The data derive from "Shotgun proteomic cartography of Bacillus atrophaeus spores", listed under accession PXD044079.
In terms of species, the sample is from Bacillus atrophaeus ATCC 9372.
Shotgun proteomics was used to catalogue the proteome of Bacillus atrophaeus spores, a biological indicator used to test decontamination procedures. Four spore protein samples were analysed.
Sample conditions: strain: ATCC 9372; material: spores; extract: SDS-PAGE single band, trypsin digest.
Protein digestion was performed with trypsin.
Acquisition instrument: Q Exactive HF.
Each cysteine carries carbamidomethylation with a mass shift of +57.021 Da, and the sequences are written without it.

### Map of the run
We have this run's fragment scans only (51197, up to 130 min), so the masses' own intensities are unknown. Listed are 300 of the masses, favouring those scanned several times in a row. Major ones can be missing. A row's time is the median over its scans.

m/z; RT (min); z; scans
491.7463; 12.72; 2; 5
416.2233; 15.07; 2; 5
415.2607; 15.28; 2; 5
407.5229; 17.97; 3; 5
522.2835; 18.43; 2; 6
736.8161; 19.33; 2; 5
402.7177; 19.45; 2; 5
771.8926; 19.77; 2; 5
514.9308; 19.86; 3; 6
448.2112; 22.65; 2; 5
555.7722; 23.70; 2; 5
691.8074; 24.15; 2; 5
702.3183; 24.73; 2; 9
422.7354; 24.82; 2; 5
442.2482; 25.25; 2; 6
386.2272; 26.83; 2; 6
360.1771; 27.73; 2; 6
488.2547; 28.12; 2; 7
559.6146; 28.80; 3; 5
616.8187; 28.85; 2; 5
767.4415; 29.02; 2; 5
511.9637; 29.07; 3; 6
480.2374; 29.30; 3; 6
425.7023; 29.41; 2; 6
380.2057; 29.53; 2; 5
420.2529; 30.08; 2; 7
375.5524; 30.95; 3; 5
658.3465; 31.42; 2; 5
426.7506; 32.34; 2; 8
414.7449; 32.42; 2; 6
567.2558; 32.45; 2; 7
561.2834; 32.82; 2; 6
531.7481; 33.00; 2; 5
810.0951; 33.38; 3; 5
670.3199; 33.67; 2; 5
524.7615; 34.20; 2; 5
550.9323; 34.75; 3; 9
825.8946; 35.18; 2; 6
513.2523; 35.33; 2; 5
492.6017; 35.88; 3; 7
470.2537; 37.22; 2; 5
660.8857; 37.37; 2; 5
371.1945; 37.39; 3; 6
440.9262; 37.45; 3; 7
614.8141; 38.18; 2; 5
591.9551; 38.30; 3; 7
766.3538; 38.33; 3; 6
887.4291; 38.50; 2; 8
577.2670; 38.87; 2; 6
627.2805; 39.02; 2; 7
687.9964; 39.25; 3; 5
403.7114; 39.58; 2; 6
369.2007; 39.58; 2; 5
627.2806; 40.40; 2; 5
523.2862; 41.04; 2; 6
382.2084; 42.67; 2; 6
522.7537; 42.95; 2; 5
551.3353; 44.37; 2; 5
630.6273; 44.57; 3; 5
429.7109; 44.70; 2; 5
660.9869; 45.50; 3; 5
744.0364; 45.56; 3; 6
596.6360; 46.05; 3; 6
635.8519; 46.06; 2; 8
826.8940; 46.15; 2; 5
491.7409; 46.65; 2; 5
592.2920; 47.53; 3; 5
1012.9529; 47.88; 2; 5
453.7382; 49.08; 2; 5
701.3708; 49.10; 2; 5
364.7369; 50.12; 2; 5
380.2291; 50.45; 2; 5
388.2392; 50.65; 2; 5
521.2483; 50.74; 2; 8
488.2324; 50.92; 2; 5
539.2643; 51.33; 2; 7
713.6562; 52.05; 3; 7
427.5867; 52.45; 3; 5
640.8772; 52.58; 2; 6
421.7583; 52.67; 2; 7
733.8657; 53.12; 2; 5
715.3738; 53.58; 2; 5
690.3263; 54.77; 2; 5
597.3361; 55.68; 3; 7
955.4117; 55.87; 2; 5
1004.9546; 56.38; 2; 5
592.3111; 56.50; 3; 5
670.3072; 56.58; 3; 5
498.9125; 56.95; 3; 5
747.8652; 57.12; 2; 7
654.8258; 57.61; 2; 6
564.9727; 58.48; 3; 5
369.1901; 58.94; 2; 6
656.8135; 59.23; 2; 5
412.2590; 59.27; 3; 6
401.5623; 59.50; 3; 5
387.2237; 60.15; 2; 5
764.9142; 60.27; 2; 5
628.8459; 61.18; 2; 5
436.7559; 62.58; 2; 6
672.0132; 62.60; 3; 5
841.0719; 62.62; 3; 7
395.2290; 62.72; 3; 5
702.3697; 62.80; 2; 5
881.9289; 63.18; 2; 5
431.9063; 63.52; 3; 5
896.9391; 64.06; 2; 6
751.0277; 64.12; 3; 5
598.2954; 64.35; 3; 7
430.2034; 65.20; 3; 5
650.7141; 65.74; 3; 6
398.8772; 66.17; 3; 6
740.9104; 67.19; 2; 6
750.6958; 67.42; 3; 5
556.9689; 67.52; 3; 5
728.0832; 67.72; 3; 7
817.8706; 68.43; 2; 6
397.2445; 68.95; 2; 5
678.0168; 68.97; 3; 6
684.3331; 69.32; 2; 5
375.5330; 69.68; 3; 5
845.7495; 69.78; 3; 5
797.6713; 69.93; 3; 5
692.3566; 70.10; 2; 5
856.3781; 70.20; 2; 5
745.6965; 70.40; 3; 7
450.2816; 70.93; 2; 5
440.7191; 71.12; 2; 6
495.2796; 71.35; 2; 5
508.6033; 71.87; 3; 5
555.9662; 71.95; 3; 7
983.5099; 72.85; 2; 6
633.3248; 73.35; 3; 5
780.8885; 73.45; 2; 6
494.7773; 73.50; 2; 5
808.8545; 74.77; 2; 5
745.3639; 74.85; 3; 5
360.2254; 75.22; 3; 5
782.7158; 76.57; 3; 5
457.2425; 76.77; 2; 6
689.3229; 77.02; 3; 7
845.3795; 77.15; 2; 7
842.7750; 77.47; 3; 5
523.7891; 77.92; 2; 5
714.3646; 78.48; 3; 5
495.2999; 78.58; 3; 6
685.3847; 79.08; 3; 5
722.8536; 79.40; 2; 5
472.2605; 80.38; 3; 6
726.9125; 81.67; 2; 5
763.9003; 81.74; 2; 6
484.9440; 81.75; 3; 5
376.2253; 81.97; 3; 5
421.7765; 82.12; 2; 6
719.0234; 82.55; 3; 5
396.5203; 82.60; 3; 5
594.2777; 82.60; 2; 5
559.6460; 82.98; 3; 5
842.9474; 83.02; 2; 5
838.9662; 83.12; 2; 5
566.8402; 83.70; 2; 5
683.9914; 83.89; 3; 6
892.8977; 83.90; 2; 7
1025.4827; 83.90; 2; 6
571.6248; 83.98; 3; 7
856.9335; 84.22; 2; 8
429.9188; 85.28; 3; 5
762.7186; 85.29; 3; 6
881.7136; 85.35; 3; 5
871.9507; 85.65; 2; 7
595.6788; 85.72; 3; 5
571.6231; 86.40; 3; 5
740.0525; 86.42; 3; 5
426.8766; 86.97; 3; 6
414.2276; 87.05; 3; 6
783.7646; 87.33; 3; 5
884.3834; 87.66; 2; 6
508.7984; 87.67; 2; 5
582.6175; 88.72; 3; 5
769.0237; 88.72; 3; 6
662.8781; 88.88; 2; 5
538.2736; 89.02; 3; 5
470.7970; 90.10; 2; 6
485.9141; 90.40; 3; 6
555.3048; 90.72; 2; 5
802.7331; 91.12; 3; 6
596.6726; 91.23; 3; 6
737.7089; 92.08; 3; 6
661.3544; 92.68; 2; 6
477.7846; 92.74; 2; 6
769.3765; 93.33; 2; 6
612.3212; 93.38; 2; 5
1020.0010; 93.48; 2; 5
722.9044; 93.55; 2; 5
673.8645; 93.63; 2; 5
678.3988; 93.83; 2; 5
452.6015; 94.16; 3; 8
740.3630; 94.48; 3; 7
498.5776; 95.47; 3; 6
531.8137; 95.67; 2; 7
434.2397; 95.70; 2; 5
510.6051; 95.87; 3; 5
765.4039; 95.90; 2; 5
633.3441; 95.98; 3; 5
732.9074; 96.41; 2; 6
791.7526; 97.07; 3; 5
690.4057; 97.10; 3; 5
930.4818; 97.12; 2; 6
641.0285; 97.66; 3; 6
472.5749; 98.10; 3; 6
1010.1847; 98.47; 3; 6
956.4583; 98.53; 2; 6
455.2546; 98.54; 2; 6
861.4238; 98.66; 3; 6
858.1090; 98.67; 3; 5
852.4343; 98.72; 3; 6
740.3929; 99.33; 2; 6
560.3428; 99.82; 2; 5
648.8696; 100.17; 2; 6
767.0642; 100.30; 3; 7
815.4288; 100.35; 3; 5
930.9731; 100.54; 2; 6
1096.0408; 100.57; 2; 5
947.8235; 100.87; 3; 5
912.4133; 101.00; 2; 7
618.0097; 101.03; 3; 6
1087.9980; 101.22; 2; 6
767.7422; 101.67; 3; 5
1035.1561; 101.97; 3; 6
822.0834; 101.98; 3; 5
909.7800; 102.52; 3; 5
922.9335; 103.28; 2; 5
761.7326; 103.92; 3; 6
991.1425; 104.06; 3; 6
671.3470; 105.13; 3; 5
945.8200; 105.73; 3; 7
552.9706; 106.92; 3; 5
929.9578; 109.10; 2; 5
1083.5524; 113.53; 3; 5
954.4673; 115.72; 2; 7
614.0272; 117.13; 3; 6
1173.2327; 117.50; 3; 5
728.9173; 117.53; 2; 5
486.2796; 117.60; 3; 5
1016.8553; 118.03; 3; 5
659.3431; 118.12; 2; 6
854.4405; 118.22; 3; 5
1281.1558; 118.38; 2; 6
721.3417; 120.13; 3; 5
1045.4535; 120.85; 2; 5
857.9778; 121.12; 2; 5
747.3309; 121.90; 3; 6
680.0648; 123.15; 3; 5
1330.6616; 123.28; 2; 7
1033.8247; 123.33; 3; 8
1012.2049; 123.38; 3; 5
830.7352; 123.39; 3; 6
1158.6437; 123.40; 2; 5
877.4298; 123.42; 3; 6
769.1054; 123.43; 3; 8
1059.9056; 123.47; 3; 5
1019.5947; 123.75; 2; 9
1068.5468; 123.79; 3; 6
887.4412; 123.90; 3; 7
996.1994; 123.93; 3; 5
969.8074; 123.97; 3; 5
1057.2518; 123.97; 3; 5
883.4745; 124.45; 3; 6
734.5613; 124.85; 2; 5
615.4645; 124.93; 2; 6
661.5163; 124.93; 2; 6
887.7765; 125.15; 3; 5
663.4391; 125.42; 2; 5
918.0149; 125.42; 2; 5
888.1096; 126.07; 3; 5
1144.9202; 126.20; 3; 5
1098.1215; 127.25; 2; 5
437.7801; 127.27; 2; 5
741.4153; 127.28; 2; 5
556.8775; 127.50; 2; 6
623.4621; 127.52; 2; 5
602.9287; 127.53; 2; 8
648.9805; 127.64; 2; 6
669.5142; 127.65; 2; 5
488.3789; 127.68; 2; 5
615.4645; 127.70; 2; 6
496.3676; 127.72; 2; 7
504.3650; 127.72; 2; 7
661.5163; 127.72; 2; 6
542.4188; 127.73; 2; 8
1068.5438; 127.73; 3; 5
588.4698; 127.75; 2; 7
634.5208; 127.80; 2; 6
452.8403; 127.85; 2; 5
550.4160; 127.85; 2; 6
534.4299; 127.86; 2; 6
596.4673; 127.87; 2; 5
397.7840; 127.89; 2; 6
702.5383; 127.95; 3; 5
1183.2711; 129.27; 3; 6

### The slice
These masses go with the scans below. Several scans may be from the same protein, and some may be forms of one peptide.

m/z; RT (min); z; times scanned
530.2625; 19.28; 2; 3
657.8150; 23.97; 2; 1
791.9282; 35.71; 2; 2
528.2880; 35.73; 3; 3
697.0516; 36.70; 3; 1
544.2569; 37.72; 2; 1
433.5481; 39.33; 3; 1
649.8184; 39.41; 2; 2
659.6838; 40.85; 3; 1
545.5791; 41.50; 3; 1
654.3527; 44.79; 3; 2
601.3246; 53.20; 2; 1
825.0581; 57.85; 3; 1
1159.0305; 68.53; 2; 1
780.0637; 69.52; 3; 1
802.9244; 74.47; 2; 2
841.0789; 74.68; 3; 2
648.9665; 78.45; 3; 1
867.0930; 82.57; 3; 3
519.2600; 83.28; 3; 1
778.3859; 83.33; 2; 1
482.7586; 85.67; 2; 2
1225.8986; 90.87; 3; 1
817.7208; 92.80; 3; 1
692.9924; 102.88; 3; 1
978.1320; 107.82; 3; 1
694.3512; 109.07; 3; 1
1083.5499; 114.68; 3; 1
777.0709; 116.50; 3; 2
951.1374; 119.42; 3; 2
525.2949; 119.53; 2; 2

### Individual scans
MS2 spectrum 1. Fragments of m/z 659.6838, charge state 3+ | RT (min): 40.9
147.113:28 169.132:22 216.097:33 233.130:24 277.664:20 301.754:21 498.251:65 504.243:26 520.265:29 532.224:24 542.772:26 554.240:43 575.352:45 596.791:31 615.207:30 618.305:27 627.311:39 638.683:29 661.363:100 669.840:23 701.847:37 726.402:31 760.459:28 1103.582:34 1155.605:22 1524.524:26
Potential peptides:
#1 M(+15.99)LQHPAKPDRPDPLFAK (prob. 90%)
Fragment annotation: 147.113 (y1) | 233.130 (a2) | 575.352 (y5) | 701.847 (b12++) | 726.402 (y13++) | 1155.605 (y10)

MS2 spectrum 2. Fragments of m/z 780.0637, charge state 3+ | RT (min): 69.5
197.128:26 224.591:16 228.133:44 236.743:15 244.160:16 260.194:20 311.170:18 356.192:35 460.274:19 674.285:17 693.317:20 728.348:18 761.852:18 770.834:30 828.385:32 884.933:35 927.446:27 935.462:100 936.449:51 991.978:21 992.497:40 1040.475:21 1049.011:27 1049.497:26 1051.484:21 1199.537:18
Potential peptides:
#1 GAINITICNIDHQNKADAEIK (prob. 90%)
Fragment annotation: 260.194 (y2) | 356.192 (b4) | 460.274 (y4) | 828.385 (y14++) | 884.933 (y15++) | 935.462 (y16++) | 991.978 (y17++) | 1049.011 (y18++)

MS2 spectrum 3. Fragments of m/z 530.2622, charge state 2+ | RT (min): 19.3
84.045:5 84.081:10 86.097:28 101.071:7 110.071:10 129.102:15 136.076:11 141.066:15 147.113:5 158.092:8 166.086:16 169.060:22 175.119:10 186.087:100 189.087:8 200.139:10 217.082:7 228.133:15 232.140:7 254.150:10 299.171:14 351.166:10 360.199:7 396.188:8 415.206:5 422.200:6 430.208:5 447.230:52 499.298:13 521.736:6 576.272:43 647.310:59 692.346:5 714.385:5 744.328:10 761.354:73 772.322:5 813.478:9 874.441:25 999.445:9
Potential peptides:
#1 ANLNAESQGR (prob. 99%)
Fragment annotation: 84.045 (Imm-E-H2O) | 86.097 (Imm-L/I) | 101.071 (Imm-Q) | 158.092 (a2) | 169.060 (b2-NH3) | 175.119 (y1) | 186.087 (b2) | 189.087 (ES-CO internal) | 200.139 (NL-CO internal) | 217.082 (ES internal) | 228.133 (NL internal) | 232.140 (y2) | 299.171 (b3) | 360.199 (y3) | 396.188 (b4-NH3) | 430.208 (y4-NH3) | 447.230 (y4) | 576.272 (y5) | 647.310 (y6) | 744.328 (y7-NH3) | 761.354 (y7) | 874.441 (y8)

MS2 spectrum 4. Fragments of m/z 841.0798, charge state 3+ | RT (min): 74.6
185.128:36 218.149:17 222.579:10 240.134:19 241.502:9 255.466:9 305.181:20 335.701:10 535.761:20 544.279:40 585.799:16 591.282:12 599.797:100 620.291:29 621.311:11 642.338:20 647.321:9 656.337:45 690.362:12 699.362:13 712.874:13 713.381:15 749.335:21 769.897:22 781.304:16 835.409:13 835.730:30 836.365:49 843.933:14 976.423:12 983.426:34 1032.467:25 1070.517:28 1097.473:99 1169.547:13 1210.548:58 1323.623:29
Potential peptides:
#1 ALEKQEFSHQLINFSEGEESAK (prob. 99%)
Fragment annotation: 185.128 (b2) | 218.149 (y2) | 305.181 (y3) | 535.761 (b9++) | 591.282 (b10-NH3++) | 599.797 (b10++) | 620.291 (y6) | 647.321 (b11-H2O++) | 656.337 (b11++) | 699.362 (b6) | 712.874 (b12++) | 713.381 (b12++ 13C) | 749.335 (y7) | 769.897 (b13++) | 835.409 (prec-NH3+++) | 836.365 (y8) | 983.426 (y9) | 1070.517 (b9) | 1097.473 (y10) | 1210.548 (y11) | 1323.623 (y12)

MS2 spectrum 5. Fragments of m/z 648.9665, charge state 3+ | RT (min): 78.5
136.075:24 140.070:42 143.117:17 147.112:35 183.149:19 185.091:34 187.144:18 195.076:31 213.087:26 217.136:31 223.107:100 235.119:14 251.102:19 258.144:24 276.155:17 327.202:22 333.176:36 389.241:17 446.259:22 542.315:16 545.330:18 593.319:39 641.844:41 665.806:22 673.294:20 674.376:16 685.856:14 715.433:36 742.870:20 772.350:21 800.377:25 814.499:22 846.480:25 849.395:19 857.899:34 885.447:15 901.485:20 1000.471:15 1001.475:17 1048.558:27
Potential peptides:
#1 ETDDDSPHFQVEVIGEK (prob. 99%)
Fragment annotation: 147.112 (y1) | 185.091 (SP internal) | 213.087 (b2-H2O) | 235.119 (PH internal) | 258.144 (y2-H2O) | 276.155 (y2) | 333.176 (y3) | 446.259 (y4) | 545.330 (y5) | 593.319 (y10++) | 641.844 (y11++) | 674.376 (y6) | 742.870 (y13++) | 800.377 (y14++) | 849.395 (y15-NH3++) | 857.899 (y15++) | 901.485 (y8) | 1048.558 (y9)
Looks chimeric with: SYGEHVVLDKVNIVIEK (3+), giving 251.102 (b2) | 389.241 (y3) | 673.294 (b6) | 715.433 (y6) | 814.499 (y7) | 885.447 (b8) | 1000.471 (b9)

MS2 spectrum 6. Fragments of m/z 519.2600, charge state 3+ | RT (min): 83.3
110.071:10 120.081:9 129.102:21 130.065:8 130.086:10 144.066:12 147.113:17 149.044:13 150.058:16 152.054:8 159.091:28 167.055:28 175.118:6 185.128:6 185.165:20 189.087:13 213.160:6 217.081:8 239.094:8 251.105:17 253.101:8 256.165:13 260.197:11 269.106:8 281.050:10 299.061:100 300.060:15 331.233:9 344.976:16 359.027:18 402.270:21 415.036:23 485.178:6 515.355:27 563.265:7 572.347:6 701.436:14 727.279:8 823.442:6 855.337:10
Potential peptides:
#1 DTMHQNQWLAAIK (prob. 99%)
Fragment annotation: 110.071 (Imm-H) | 129.102 (y1-H2O) | 130.086 (y1-NH3) | 147.113 (y1) | 159.091 (Imm-W) | 189.087 (a2) | 217.081 (b2) | 256.165 (LAA internal) | 260.197 (y2) | 331.233 (y3) | 402.270 (y4) | 485.178 (b4) | 515.355 (y5) | 701.436 (y6) | 727.279 (b6) | 855.337 (b7)

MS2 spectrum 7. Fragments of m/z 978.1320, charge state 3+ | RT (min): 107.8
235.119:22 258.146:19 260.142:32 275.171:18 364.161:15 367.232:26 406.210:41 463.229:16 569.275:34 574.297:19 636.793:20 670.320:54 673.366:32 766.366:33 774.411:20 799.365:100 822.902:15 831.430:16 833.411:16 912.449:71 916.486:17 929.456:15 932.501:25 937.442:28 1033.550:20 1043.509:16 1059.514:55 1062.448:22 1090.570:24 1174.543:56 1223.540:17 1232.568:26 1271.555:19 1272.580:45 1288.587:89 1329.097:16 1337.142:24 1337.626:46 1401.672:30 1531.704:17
Potential peptides:
#1 MKPLPHEVTGPDNDLNDFIETYMQK (prob. 99%)
Fragment annotation: 235.119 (PH internal) | 258.146 (y2-NH3) | 260.142 (b2) | 275.171 (y2) | 364.161 (PHE internal) | 406.210 (y3) | 463.229 (PHEV internal) | 569.275 (y4) | 574.297 (PLPHE internal) | 670.320 (y5) | 673.366 (PLPHEV internal) | 766.366 (b14++) | 799.365 (y6) | 822.902 (b15++) | 912.449 (y7) | 932.501 (b8) | 937.442 (b17++) | 1033.550 (b9) | 1059.514 (y8) | 1090.570 (b10) | 1174.543 (y9) | 1223.540 (y21-NH3++) | 1271.555 (y10-NH3) | 1288.587 (y10) | 1401.672 (y11)

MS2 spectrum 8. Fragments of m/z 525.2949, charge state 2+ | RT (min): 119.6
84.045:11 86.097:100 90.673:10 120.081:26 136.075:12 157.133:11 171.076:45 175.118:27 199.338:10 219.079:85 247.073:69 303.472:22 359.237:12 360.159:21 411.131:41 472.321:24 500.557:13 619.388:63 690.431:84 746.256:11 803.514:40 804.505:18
Potential peptides:
#1 DMLAFLLAR (prob. 99%)
Fragment annotation: 86.097 (Imm-L/I) | 120.081 (Imm-F) | 175.118 (y1) | 219.079 (a2) | 247.073 (b2) | 359.237 (y3) | 360.159 (b3) | 472.321 (y4) | 619.388 (y5) | 690.431 (y6) | 803.514 (y7)

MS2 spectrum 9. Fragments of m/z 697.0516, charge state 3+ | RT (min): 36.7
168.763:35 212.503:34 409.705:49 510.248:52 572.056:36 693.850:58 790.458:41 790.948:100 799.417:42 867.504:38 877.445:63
Potential peptides:
#1 MLQHPAKPDRPDPLFAKK (prob. 60%)
Fragment annotation: 510.248 (b4) | 693.850 (b12++) | 790.458 (y14++)

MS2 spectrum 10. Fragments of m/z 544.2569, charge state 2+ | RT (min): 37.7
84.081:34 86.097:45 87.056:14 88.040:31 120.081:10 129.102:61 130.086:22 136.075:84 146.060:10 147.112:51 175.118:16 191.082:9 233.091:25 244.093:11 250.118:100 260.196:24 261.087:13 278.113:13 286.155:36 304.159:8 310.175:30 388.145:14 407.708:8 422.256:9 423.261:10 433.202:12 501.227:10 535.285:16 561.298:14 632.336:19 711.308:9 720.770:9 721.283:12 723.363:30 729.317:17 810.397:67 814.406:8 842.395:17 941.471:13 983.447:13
Potential peptides:
#1 NYSGNEIYK (prob. 99%)
Fragment annotation: 84.081 (Imm-K-NH3) | 86.097 (Imm-L/I) | 87.056 (a1) | 129.102 (y1-H2O) | 130.086 (y1-NH3) | 136.075 (Imm-Y) | 147.112 (y1) | 244.093 (NE internal) | 250.118 (a2) | 261.087 (b2-NH3) | 278.113 (b2) | 310.175 (y2) | 388.145 (SGNE internal) | 423.261 (y3) | 723.363 (y6) | 810.397 (y7)

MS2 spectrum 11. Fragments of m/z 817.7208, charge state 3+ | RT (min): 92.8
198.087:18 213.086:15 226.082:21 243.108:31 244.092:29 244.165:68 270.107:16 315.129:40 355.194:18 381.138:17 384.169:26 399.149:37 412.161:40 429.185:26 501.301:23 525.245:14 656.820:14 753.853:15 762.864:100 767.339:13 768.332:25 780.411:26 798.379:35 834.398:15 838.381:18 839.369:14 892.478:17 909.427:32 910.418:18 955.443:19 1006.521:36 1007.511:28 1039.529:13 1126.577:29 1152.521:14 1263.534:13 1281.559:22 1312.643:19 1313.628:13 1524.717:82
Potential peptides:
#1 QNWLNEAAPDGESFEYVKEPK (prob. 99%)
Fragment annotation: 213.086 (PD internal) | 226.082 (b2-NH3) | 243.108 (b2) | 244.092 (NE internal) | 244.165 (y2) | 270.107 (PDG internal) | 315.129 (NEA internal) | 355.194 (y3-H2O) | 399.149 (PDGE internal) | 412.161 (b3-NH3) | 429.185 (b3) | 501.301 (y4) | 525.245 (b4-NH3) | 656.820 (y11++) | 753.853 (y13-H2O++) | 762.864 (y13++) | 767.339 (b6-H2O) | 768.332 (b6-NH3) | 798.379 (y14++) | 838.381 (b7-H2O) | 839.369 (b7-NH3) | 892.478 (y7) | 909.427 (b8-H2O) | 955.443 (y17++) | 1039.529 (y8) | 1126.577 (y9) | 1312.643 (y11) | 1524.717 (y13)

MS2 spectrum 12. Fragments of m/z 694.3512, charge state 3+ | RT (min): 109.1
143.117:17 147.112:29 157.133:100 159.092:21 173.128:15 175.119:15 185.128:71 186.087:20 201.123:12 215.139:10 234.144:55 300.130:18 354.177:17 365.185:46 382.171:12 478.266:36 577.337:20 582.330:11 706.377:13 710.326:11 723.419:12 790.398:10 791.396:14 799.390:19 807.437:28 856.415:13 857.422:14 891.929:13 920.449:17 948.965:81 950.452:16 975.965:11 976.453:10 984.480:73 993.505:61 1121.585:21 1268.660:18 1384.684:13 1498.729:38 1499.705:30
Potential peptides:
#1 IAGGANVDDFKWTEVLMSK (prob. 99%)
Fragment annotation: 147.112 (y1) | 157.133 (a2) | 159.092 (Imm-W) | 185.128 (b2) | 186.087 (AN internal) | 234.144 (y2) | 300.130 (GGAN internal) | 365.185 (y3) | 478.266 (y4) | 577.337 (y5) | 706.377 (y6) | 790.398 (y7-NH3) | 799.390 (y13++) | 807.437 (y7) | 856.415 (y14++) | 891.929 (y15++) | 920.449 (y16++) | 948.965 (y17++) | 975.965 (y18-NH3++) | 984.480 (y18++) | 993.505 (y8) | 1121.585 (y9) | 1268.660 (y10) | 1498.729 (y12)

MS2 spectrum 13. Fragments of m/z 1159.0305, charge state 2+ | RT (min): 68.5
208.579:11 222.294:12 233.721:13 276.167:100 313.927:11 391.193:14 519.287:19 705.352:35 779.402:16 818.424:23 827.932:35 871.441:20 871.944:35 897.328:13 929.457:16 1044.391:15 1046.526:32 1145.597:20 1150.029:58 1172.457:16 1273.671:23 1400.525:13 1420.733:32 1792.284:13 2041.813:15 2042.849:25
Against scan 5, this peptide measures about 372.17 Da heavier. Shifted by that mass: that scan's y1 to 519.287 (y4 here), y3 to 705.352 (y6 here), y4 to 818.424 (y7 here), y8 to 1273.671 (y11 here), y9 to 1420.733 (y12 here).
Potential peptides:
#1 ETDDDSPHFQVEVIGEKDTR (prob. 99%)
Fragment annotation: 276.167 (y2) | 391.193 (y3) | 519.287 (y4) | 705.352 (y6) | 779.402 (y13++) | 818.424 (y7) | 827.932 (y14++) | 871.441 (y15++) | 871.944 (y15++ 13C) | 897.328 (b8) | 1044.391 (b9) | 1145.597 (y10) | 1150.029 (prec-H2O++) | 1172.457 (b10) | 1273.671 (y11) | 1420.733 (y12)

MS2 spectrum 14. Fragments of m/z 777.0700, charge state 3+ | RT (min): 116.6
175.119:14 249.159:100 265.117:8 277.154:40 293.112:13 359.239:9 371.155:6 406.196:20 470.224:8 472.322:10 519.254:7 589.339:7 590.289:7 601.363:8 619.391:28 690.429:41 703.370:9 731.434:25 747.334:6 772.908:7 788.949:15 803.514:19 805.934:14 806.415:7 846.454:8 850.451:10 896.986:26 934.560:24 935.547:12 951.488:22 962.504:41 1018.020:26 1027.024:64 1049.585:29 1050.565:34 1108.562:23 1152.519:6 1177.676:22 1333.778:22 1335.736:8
Compared with scan 8, this peptide measures about 1279.61 Da heavier. Shared peaks include that scan's y1, y3, y4, y5, y6 and y7.
Potential peptides:
#1 LYEMTDDKGVKDMLAFLLAR (prob. 99%)
Fragment annotation: 175.119 (y1) | 249.159 (a2) | 265.117 (YE-CO internal) | 277.154 (b2) | 293.112 (YE internal) | 359.239 (y3) | 406.196 (b3) | 472.322 (y4) | 589.339 (y10++) | 619.391 (y5) | 690.429 (y6) | 731.434 (y13++) | 788.949 (y14++) | 803.514 (y7) | 846.454 (y15++) | 896.986 (y16++) | 934.560 (y8) | 962.504 (y17++) | 1018.020 (y18-H2O++) | 1027.024 (y18++) | 1049.585 (y9) | 1108.562 (y19++) | 1152.519 (b10) | 1177.676 (y10) | 1333.778 (y12)

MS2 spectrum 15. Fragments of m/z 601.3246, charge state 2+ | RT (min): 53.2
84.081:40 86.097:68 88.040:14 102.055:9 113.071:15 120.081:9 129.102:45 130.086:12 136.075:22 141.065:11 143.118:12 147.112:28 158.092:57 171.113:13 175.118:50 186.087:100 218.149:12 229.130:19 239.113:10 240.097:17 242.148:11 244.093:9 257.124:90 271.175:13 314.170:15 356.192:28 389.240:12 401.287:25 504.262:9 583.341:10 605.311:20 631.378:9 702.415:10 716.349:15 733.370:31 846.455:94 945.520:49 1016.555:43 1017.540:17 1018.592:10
Potential peptides:
#1 NAAVIQTDIEK (prob. 99%)
Fragment annotation: 84.081 (Imm-K-NH3) | 86.097 (Imm-L/I) | 88.040 (Imm-D) | 102.055 (Imm-E) | 129.102 (y1-H2O) | 130.086 (y1-NH3) | 143.118 (AV-CO internal) | 147.112 (y1) | 158.092 (a2) | 171.113 (AV internal) | 186.087 (b2) | 229.130 (a3) | 239.113 (b3-H2O) | 240.097 (b3-NH3) | 242.148 (IQ internal) | 257.124 (b3) | 356.192 (b4) | 389.240 (y3) | 504.262 (y4) | 605.311 (y5) | 716.349 (y6-NH3) | 733.370 (y6) | 846.455 (y7) | 945.520 (y8) | 1016.555 (y9)

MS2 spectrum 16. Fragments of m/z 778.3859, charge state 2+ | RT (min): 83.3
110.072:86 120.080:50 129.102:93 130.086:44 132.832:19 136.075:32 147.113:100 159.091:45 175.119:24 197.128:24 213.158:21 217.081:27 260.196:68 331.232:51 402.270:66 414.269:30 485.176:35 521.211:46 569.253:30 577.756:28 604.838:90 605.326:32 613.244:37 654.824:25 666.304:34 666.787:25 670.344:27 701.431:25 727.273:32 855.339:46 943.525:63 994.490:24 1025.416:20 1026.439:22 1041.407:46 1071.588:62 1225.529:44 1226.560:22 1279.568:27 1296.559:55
Same neutral mass as scan 6, in a different charge state and at about the same time. The peaks in common include that scan's b4, b6, b7, y1, y2, y3, y4 and y6.
Potential peptides:
#1 DTMHQNQWLAAIK (prob. 99%)
Fragment annotation: 110.072 (Imm-H) | 129.102 (y1-H2O) | 130.086 (y1-NH3) | 147.113 (y1) | 159.091 (Imm-W) | 217.081 (b2) | 260.196 (y2) | 331.232 (y3) | 402.270 (y4) | 485.176 (b4) | 521.211 (b8++) | 569.253 (b9-NH3++) | 577.756 (b9++) | 604.838 (y10++) | 613.244 (b5) | 670.344 (y11++) | 701.431 (y6) | 727.273 (b6) | 855.339 (b7) | 943.525 (y8) | 1041.407 (b8) | 1071.588 (y9) | 1225.529 (b10) | 1279.568 (b11-NH3) | 1296.559 (b11)

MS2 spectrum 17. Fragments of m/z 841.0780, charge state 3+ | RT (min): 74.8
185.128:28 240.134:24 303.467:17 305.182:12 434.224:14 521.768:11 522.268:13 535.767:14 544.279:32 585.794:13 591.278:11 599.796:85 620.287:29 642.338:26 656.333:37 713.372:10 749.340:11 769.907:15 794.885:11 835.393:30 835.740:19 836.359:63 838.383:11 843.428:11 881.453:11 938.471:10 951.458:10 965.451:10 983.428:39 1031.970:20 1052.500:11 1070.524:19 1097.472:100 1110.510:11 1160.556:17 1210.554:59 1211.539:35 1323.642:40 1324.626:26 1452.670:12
Same precursor as scan 4 and at about the same time. Recurring here: scan 4's y3, y6, y7, y8, y9, y10, y11 and y12.
Potential peptides:
#1 ALEKQEFSHQLINFSEGEESAK (prob. 99%)
Fragment annotation: 185.128 (b2) | 305.182 (y3) | 434.224 (y4) | 535.767 (b9++) | 591.278 (b10-NH3++) | 599.796 (b10++) | 620.287 (y6) | 656.333 (b11++) | 749.340 (y7) | 769.907 (b13++) | 794.885 (y14++) | 835.393 (prec-NH3+++) | 836.359 (y8) | 843.428 (b14++) | 983.428 (y9) | 1031.970 (y18-NH3++) | 1070.524 (b9) | 1097.472 (y10) | 1210.554 (y11) | 1323.642 (y12)

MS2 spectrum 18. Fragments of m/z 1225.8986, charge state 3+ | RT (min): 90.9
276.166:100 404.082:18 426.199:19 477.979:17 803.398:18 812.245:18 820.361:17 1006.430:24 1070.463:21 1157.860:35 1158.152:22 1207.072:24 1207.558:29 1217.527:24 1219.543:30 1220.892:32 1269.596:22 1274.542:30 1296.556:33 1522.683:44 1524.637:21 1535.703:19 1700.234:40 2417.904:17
Potential peptides:
#1 FGPEQAPDKIFGFTPTNGMHN(+0.98)IHMNQGNAMDTR at M+1 (prob. 35%)
#2 FGPEQAPDKIFGFTPTN(+0.98)GMHNIHMNQGNAMDTR at M+1 (prob. 20%)
Fragment annotation (top candidate): 276.166 (y2) | 426.199 (PEQA internal) | 820.361 (y14++) | 1006.430 (y9) | 1070.463 (y19++) | 1219.543 (prec-H2O+++) | 1269.596 (b23++) | 1274.542 (y11) | 1296.556 (y23++) | 1700.234 (b31++)

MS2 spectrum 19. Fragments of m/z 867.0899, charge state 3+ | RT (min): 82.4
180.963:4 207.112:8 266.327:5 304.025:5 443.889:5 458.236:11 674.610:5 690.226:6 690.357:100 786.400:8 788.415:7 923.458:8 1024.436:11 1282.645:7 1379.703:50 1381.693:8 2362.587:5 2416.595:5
Potential peptides:
#1 AYGEM(+15.99)QTLNPVPPYVHNTLPGRE (prob. 90%)
Fragment annotation: 207.112 (a2) | 458.236 (y4) | 690.357 (y12++) | 786.400 (y7) | 788.415 (y14++) | 923.458 (y8) | 1024.436 (b9) | 1282.645 (y11) | 1379.703 (y12)

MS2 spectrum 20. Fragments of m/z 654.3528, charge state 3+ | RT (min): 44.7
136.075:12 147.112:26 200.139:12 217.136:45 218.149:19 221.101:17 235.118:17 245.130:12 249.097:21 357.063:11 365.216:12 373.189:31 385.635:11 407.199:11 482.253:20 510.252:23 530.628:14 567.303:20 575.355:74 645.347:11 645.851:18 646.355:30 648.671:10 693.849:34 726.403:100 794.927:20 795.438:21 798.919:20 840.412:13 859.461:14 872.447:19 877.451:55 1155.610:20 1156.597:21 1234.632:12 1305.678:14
Against scan 1, this peptide measures about 15.99 Da lighter. The peaks in common include scan 1's y1, y5, y10 and y13++. Shifted by that mass, divided by the ion's charge: that scan's b12++ to 693.849.
Potential peptides:
#1 MLQHPAKPDRPDPLFAK (prob. 99%)
Fragment annotation: 147.112 (y1) | 200.139 (y2-H2O) | 217.136 (a2) | 218.149 (y2) | 235.118 (HP internal) | 245.130 (b2) | 365.216 (y3) | 373.189 (b3) | 482.253 (a4) | 510.252 (b4) | 575.355 (y5) | 648.671 (prec-NH3+++) | 693.849 (b12++) | 726.403 (y13++) | 794.927 (y14++) | 798.919 (b14++) | 872.447 (b15++) | 1155.610 (y10) | 1156.597 (b10-H2O)

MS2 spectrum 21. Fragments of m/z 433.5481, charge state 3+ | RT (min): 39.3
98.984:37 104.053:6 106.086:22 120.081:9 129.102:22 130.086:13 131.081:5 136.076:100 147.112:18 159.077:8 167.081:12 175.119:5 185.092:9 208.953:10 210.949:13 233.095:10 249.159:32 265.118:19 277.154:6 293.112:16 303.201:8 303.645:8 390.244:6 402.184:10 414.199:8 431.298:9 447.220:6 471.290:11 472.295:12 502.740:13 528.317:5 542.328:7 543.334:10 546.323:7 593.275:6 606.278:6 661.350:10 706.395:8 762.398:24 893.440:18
Against scan 14, the neutral mass is about 1030.57 Da lighter. Shared peaks include scan 14's b2. Shifted by that mass, divided by the ion's charge: scan 14's y10 to 147.112 (y1 here), y17++ to 447.220 (y8++ here), y19++ to 593.275 (y10++ here).
Potential peptides:
#1 LYEMTDDKGVK (prob. 99%)
Fragment annotation: 104.053 (Imm-M) | 129.102 (y1-H2O) | 130.086 (y1-NH3) | 136.076 (Imm-Y) | 147.112 (y1) | 233.095 (MT internal) | 249.159 (a2) | 265.118 (YE-CO internal) | 277.154 (b2) | 293.112 (YE internal) | 303.201 (y3) | 431.298 (y4) | 447.220 (y8++) | 502.740 (y9-H2O++) | 528.317 (y5-H2O) | 546.323 (y5) | 593.275 (y10++) | 661.350 (y6) | 762.398 (y7) | 893.440 (y8)

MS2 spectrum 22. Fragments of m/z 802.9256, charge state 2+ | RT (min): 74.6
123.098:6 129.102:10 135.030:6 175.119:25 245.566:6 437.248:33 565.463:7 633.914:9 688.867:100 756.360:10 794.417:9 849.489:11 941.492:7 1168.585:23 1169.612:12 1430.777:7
Potential peptides:
#1 IDAANRDLALDYVR (prob. 90%)
Fragment annotation: 175.119 (y1) | 437.248 (y3) | 688.867 (y12++) | 756.360 (b7) | 794.417 (prec-NH3++) | 849.489 (y7) | 1168.585 (b11)

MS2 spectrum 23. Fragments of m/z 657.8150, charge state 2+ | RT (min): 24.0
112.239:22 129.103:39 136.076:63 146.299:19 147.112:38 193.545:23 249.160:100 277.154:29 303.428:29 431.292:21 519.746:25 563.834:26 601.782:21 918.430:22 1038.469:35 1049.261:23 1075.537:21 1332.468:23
Against scan 21, this peptide measures about 15.99 Da heavier. The peaks in common include scan 21's b2, y1 and y4.
Potential peptides:
#1 LYEM(+15.99)TDDKGVK (prob. 90%)
Fragment annotation: 129.103 (y1-H2O) | 136.076 (Imm-Y) | 147.112 (y1) | 249.160 (a2) | 277.154 (b2) | 431.292 (y4) | 519.746 (y9++) | 1038.469 (y9)

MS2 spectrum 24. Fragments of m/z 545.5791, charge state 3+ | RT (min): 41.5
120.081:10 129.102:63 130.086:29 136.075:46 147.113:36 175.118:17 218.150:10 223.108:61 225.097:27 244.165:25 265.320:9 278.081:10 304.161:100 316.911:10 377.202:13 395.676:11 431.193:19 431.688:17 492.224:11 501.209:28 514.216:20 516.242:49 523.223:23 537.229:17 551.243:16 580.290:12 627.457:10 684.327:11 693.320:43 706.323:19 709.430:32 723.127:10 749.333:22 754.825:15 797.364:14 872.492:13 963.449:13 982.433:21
Potential peptides:
#1 HSTIMDRYDPDER (prob. 90%)
Fragment annotation: 136.075 (Imm-Y) | 175.118 (y1) | 225.097 (b2) | 304.161 (y2) | 516.242 (y4) | 551.243 (b9-H2O++) | 749.333 (y12++)

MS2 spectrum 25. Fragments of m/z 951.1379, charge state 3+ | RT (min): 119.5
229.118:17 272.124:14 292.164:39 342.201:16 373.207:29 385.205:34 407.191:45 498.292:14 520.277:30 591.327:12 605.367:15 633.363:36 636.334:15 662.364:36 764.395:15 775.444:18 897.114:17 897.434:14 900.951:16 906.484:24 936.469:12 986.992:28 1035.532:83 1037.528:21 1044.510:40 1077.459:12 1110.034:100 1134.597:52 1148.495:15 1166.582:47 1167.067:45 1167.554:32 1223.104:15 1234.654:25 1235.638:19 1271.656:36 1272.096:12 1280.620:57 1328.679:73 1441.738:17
Potential peptides:
#1 YKDLIMDTATEEIGHVEMIATMIAR (prob. 99%)
Fragment annotation: 229.118 (DL internal) | 292.164 (b2) | 342.201 (DLI internal) | 407.191 (b3) | 520.277 (b4) | 591.327 (y5) | 605.367 (a5) | 633.363 (b5) | 636.334 (y11++) | 662.364 (y6) | 764.395 (b6) | 775.444 (y7) | 900.951 (y16++) | 906.484 (y8) | 936.469 (y17++) | 986.992 (y18++) | 1035.532 (y9) | 1044.510 (y19++) | 1110.034 (y20++) | 1134.597 (y10) | 1166.582 (y21++) | 1223.104 (y22++) | 1271.656 (y11) | 1272.096 (y23-NH3++) | 1280.620 (y23++) | 1328.679 (y12)

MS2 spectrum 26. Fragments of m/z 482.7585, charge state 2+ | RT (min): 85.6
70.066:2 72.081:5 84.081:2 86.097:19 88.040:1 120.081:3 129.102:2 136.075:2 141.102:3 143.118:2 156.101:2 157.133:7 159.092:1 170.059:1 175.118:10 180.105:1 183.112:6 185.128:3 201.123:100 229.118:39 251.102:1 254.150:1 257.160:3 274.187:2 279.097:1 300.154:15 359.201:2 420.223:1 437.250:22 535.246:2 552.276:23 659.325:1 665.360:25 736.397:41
Potential peptides:
#1 DLALDYVR (prob. 99%)
Fragment annotation: 72.081 (Imm-V) | 86.097 (Imm-L/I) | 88.040 (a1) | 136.075 (Imm-Y) | 157.133 (LA-CO internal) | 175.118 (y1) | 185.128 (LA internal) | 201.123 (a2) | 229.118 (b2) | 251.102 (DY-CO internal) | 257.160 (y2-NH3) | 274.187 (y2) | 279.097 (DY internal) | 300.154 (b3) | 420.223 (y3-NH3) | 437.250 (y3) | 535.246 (y4-NH3) | 552.276 (y4) | 665.360 (y5) | 736.397 (y6)

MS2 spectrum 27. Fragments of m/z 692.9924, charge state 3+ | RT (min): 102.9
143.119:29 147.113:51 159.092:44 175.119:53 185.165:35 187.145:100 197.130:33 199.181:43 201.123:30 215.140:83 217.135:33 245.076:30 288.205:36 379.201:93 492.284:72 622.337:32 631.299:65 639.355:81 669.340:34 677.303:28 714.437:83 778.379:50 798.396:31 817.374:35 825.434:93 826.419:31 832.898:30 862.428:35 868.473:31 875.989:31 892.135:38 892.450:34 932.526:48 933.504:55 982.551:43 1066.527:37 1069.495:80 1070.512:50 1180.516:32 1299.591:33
Potential peptides:
#1 GKGSATEFTEDEWFITMK (prob. 90%)
Fragment annotation: 147.113 (y1) | 159.092 (Imm-W) | 379.201 (y3) | 492.284 (y4) | 631.299 (b7) | 639.355 (y5) | 778.379 (b8) | 825.434 (y6) | 1069.495 (y8) | 1299.591 (y10)

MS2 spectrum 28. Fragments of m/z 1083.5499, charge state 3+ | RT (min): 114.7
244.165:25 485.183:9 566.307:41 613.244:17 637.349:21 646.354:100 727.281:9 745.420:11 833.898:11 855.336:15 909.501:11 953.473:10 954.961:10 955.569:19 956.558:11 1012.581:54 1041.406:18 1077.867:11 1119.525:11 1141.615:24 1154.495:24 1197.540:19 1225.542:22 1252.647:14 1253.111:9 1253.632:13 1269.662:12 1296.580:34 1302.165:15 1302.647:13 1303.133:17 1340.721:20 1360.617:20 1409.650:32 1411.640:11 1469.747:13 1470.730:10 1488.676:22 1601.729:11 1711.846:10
Relative to scan 6, this peptide measures about 1692.87 Da heavier. Recurring here: that scan's b4, b6 and b7.
Potential peptides:
#1 DTMHQNQWLAAIKELEAQEGPIVPGTFPK (prob. 99%)
Fragment annotation: 244.165 (y2) | 485.183 (b4) | 613.244 (b5) | 646.354 (y6) | 727.281 (b6) | 745.420 (y7) | 833.898 (b14++) | 855.336 (b7) | 954.961 (b16++) | 955.569 (y9) | 1012.581 (y10) | 1041.406 (b8) | 1077.867 (prec-NH3+++) | 1141.615 (y11) | 1154.495 (b9) | 1197.540 (a10) | 1225.542 (b10) | 1252.647 (y12-NH3) | 1269.662 (y12) | 1296.580 (b11) | 1302.165 (b23++) | 1340.721 (y13) | 1409.650 (b12) | 1469.747 (y14)

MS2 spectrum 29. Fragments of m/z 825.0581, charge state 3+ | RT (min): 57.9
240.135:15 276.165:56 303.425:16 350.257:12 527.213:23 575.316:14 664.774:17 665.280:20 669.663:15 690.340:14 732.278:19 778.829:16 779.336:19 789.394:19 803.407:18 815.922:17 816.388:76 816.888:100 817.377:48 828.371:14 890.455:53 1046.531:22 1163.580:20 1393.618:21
Potential peptides:
#1 RETDDDSPHFQVEVIGEKDTR (prob. 90%)
Fragment annotation: 276.165 (y2) | 527.213 (b9++) | 664.774 (b11++) | 665.280 (b11++ 13C) | 732.278 (b6) | 778.829 (b13++) | 779.336 (b13++ 13C) | 828.371 (b14++) | 1046.531 (y9)

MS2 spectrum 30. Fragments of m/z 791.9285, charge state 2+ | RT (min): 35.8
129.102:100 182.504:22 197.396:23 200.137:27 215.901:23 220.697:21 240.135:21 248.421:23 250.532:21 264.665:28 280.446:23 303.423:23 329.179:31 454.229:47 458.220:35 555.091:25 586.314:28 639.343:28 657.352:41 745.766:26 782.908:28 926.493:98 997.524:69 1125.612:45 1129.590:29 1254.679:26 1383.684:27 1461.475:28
Potential peptides:
#1 AKEEKAPVYIYGSK (prob. 90%)
Fragment annotation: 129.102 (y1-H2O) | 200.137 (b2) | 329.179 (b3) | 454.229 (y4) | 458.220 (b4) | 586.314 (b5) | 639.343 (b6-H2O) | 657.352 (b6) | 782.908 (prec-H2O++) | 926.493 (y8) | 997.524 (y9) | 1125.612 (y10) | 1254.679 (y11) | 1383.684 (y12)

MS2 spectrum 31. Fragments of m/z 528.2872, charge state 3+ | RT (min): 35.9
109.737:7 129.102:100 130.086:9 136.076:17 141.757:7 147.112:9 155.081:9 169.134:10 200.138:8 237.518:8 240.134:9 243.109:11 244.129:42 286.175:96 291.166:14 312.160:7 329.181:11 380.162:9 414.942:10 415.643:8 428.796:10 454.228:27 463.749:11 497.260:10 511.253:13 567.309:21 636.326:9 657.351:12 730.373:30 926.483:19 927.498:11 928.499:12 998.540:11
The same neutral mass as scan 30, in a different charge state and at about the same time. Shared peaks include that scan's b2, b3, b6, y4 and y8.
Potential peptides:
#1 AKEEKAPVYIYGSK (prob. 99%)
Fragment annotation: 129.102 (y1-H2O) | 130.086 (y1-NH3) | 136.076 (Imm-Y) | 147.112 (y1) | 200.138 (b2) | 291.166 (y3) | 329.181 (b3) | 454.228 (y4) | 463.749 (y8++) | 567.309 (y5) | 657.351 (b6) | 730.373 (y6) | 926.483 (y8)

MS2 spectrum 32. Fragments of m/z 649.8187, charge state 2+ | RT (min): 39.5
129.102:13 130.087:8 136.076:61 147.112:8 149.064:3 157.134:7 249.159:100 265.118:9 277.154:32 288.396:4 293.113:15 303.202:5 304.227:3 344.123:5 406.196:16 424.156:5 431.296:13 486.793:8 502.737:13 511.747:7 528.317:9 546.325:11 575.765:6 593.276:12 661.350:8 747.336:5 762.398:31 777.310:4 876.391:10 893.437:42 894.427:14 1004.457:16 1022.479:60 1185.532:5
Same neutral mass as scan 21, in a different charge state and at about the same time. The peaks in common include that scan's y1, y3, y4, y5, y6, y7, y8 and y10++.
Potential peptides:
#1 LYEMTDDKGVK (prob. 99%)
Fragment annotation: 129.102 (y1-H2O) | 130.087 (y1-NH3) | 136.076 (Imm-Y) | 147.112 (y1) | 249.159 (a2) | 265.118 (YE-CO internal) | 277.154 (b2) | 293.113 (YE internal) | 303.202 (y3) | 406.196 (b3) | 431.296 (y4) | 502.737 (y9-H2O++) | 511.747 (y9++) | 528.317 (y5-H2O) | 546.325 (y5) | 593.276 (y10++) | 661.350 (y6) | 762.398 (y7) | 893.437 (y8) | 1022.479 (y9) | 1185.532 (y10)

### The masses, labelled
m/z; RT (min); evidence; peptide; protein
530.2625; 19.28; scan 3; ANLNAESQGR; Manganese-containing catalase (A0ABN3ZG85)
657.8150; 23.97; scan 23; LYEM(+15.99)TDDKGVK; Manganese-containing catalase (A0ABN3ZG85)
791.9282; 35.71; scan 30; AKEEKAPVYIYGSK; DUF2278 family protein (A0ABM5M0W9)
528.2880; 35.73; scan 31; AKEEKAPVYIYGSK; DUF2278 family protein (A0ABM5M0W9)
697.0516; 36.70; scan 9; MLQHPAKPDRPDPLFAKK (uncertain); Manganese-containing catalase (A0ABN3ZG85), if the peptide is right
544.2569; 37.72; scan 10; NYSGNEIYK; non-reducing end alpha-L-arabinofuranosidase (A0ABM5LZJ5)
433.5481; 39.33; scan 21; LYEMTDDKGVK; Manganese-containing catalase (A0ABN3ZG85)
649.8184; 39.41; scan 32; LYEMTDDKGVK; Manganese-containing catalase (A0ABN3ZG85)
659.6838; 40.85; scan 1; M(+15.99)LQHPAKPDRPDPLFAK; Manganese-containing catalase (A0ABN3ZG85)
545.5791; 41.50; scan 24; HSTIMDRYDPDER; non-reducing end alpha-L-arabinofuranosidase (A0ABM5LZJ5)
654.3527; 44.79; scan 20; MLQHPAKPDRPDPLFAK; Manganese-containing catalase (A0ABN3ZG85)
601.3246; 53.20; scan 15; NAAVIQTDIEK; non-reducing end alpha-L-arabinofuranosidase (A0ABM5LZJ5)
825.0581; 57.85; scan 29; RETDDDSPHFQVEVIGEKDTR; DUF2278 family protein (A0ABM5M0W9)
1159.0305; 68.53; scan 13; ETDDDSPHFQVEVIGEKDTR; DUF2278 family protein (A0ABM5M0W9)
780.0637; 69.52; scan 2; GAINITICNIDHQNKADAEIK; non-reducing end alpha-L-arabinofuranosidase (A0ABM5LZJ5)
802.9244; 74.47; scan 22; IDAANRDLALDYVR; DUF2278 family protein (A0ABM5M0W9)
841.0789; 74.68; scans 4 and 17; ALEKQEFSHQLINFSEGEESAK; Manganese-containing catalase (A0ABN3ZG85)
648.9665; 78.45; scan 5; ETDDDSPHFQVEVIGEK; DUF2278 family protein (A0ABM5M0W9)
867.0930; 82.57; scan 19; AYGEM(+15.99)QTLNPVPPYVHNTLPGRE; Manganese-containing catalase (A0ABN3ZG85)
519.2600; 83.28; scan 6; DTMHQNQWLAAIK; Manganese-containing catalase (A0ABN3ZG85)
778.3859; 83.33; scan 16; DTMHQNQWLAAIK; Manganese-containing catalase (A0ABN3ZG85)
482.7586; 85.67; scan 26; DLALDYVR; DUF2278 family protein (A0ABM5M0W9)
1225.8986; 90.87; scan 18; FGPEQAPDKIFGFTPTNGMHN(+0.98)IHMNQGNAMDTR at M+1 (only a guess); DUF2278 family protein (A0ABM5M0W9), if the peptide is right
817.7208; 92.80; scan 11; QNWLNEAAPDGESFEYVKEPK; Manganese-containing catalase (A0ABN3ZG85)
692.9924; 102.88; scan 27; GKGSATEFTEDEWFITMK; non-reducing end alpha-L-arabinofuranosidase (A0ABM5LZJ5)
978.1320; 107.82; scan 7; MKPLPHEVTGPDNDLNDFIETYMQK; DUF2278 family protein (A0ABM5M0W9)
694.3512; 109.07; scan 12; IAGGANVDDFKWTEVLMSK; non-reducing end alpha-L-arabinofuranosidase (A0ABM5LZJ5)
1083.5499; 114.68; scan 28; DTMHQNQWLAAIKELEAQEGPIVPGTFPK; Manganese-containing catalase (A0ABN3ZG85)
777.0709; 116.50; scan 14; LYEMTDDKGVKDMLAFLLAR; Manganese-containing catalase (A0ABN3ZG85)
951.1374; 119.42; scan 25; YKDLIMDTATEEIGHVEMIATMIAR; Manganese-containing catalase (A0ABN3ZG85)
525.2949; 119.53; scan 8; DMLAFLLAR; Manganese-containing catalase (A0ABN3ZG85)

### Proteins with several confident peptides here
- Scans 1, 3, 4, 6, 8, 11, 14, 16, 17, 19, 20, 21, 23, 25, 28 and 32: 11 peptides of Manganese-containing catalase (BATR1942_20945, A0ABN3ZG85). These scans cover residues 7-23, 55-79, 144-153 and 159-273 of its 273 residues. Scan 9 may belong here too.
- Scans 2, 10, 12, 15, 24 and 27: 6 peptides of non-reducing end alpha-L-arabinofuranosidase (BATR1942_12015, A0ABM5LZJ5). These scans cover residues 4-14, 198-225, 247-264, 276-288 and 410-430 of its 493 residues.
- Scans 5, 7, 13, 22, 26, 29, 30 and 31: 7 peptides of DUF2278 family protein (BATR1942_13790, A0ABM5M0W9). These scans cover residues 18-38, 80-93 and 102-140 of its 225 residues. Scan 18 may belong here too.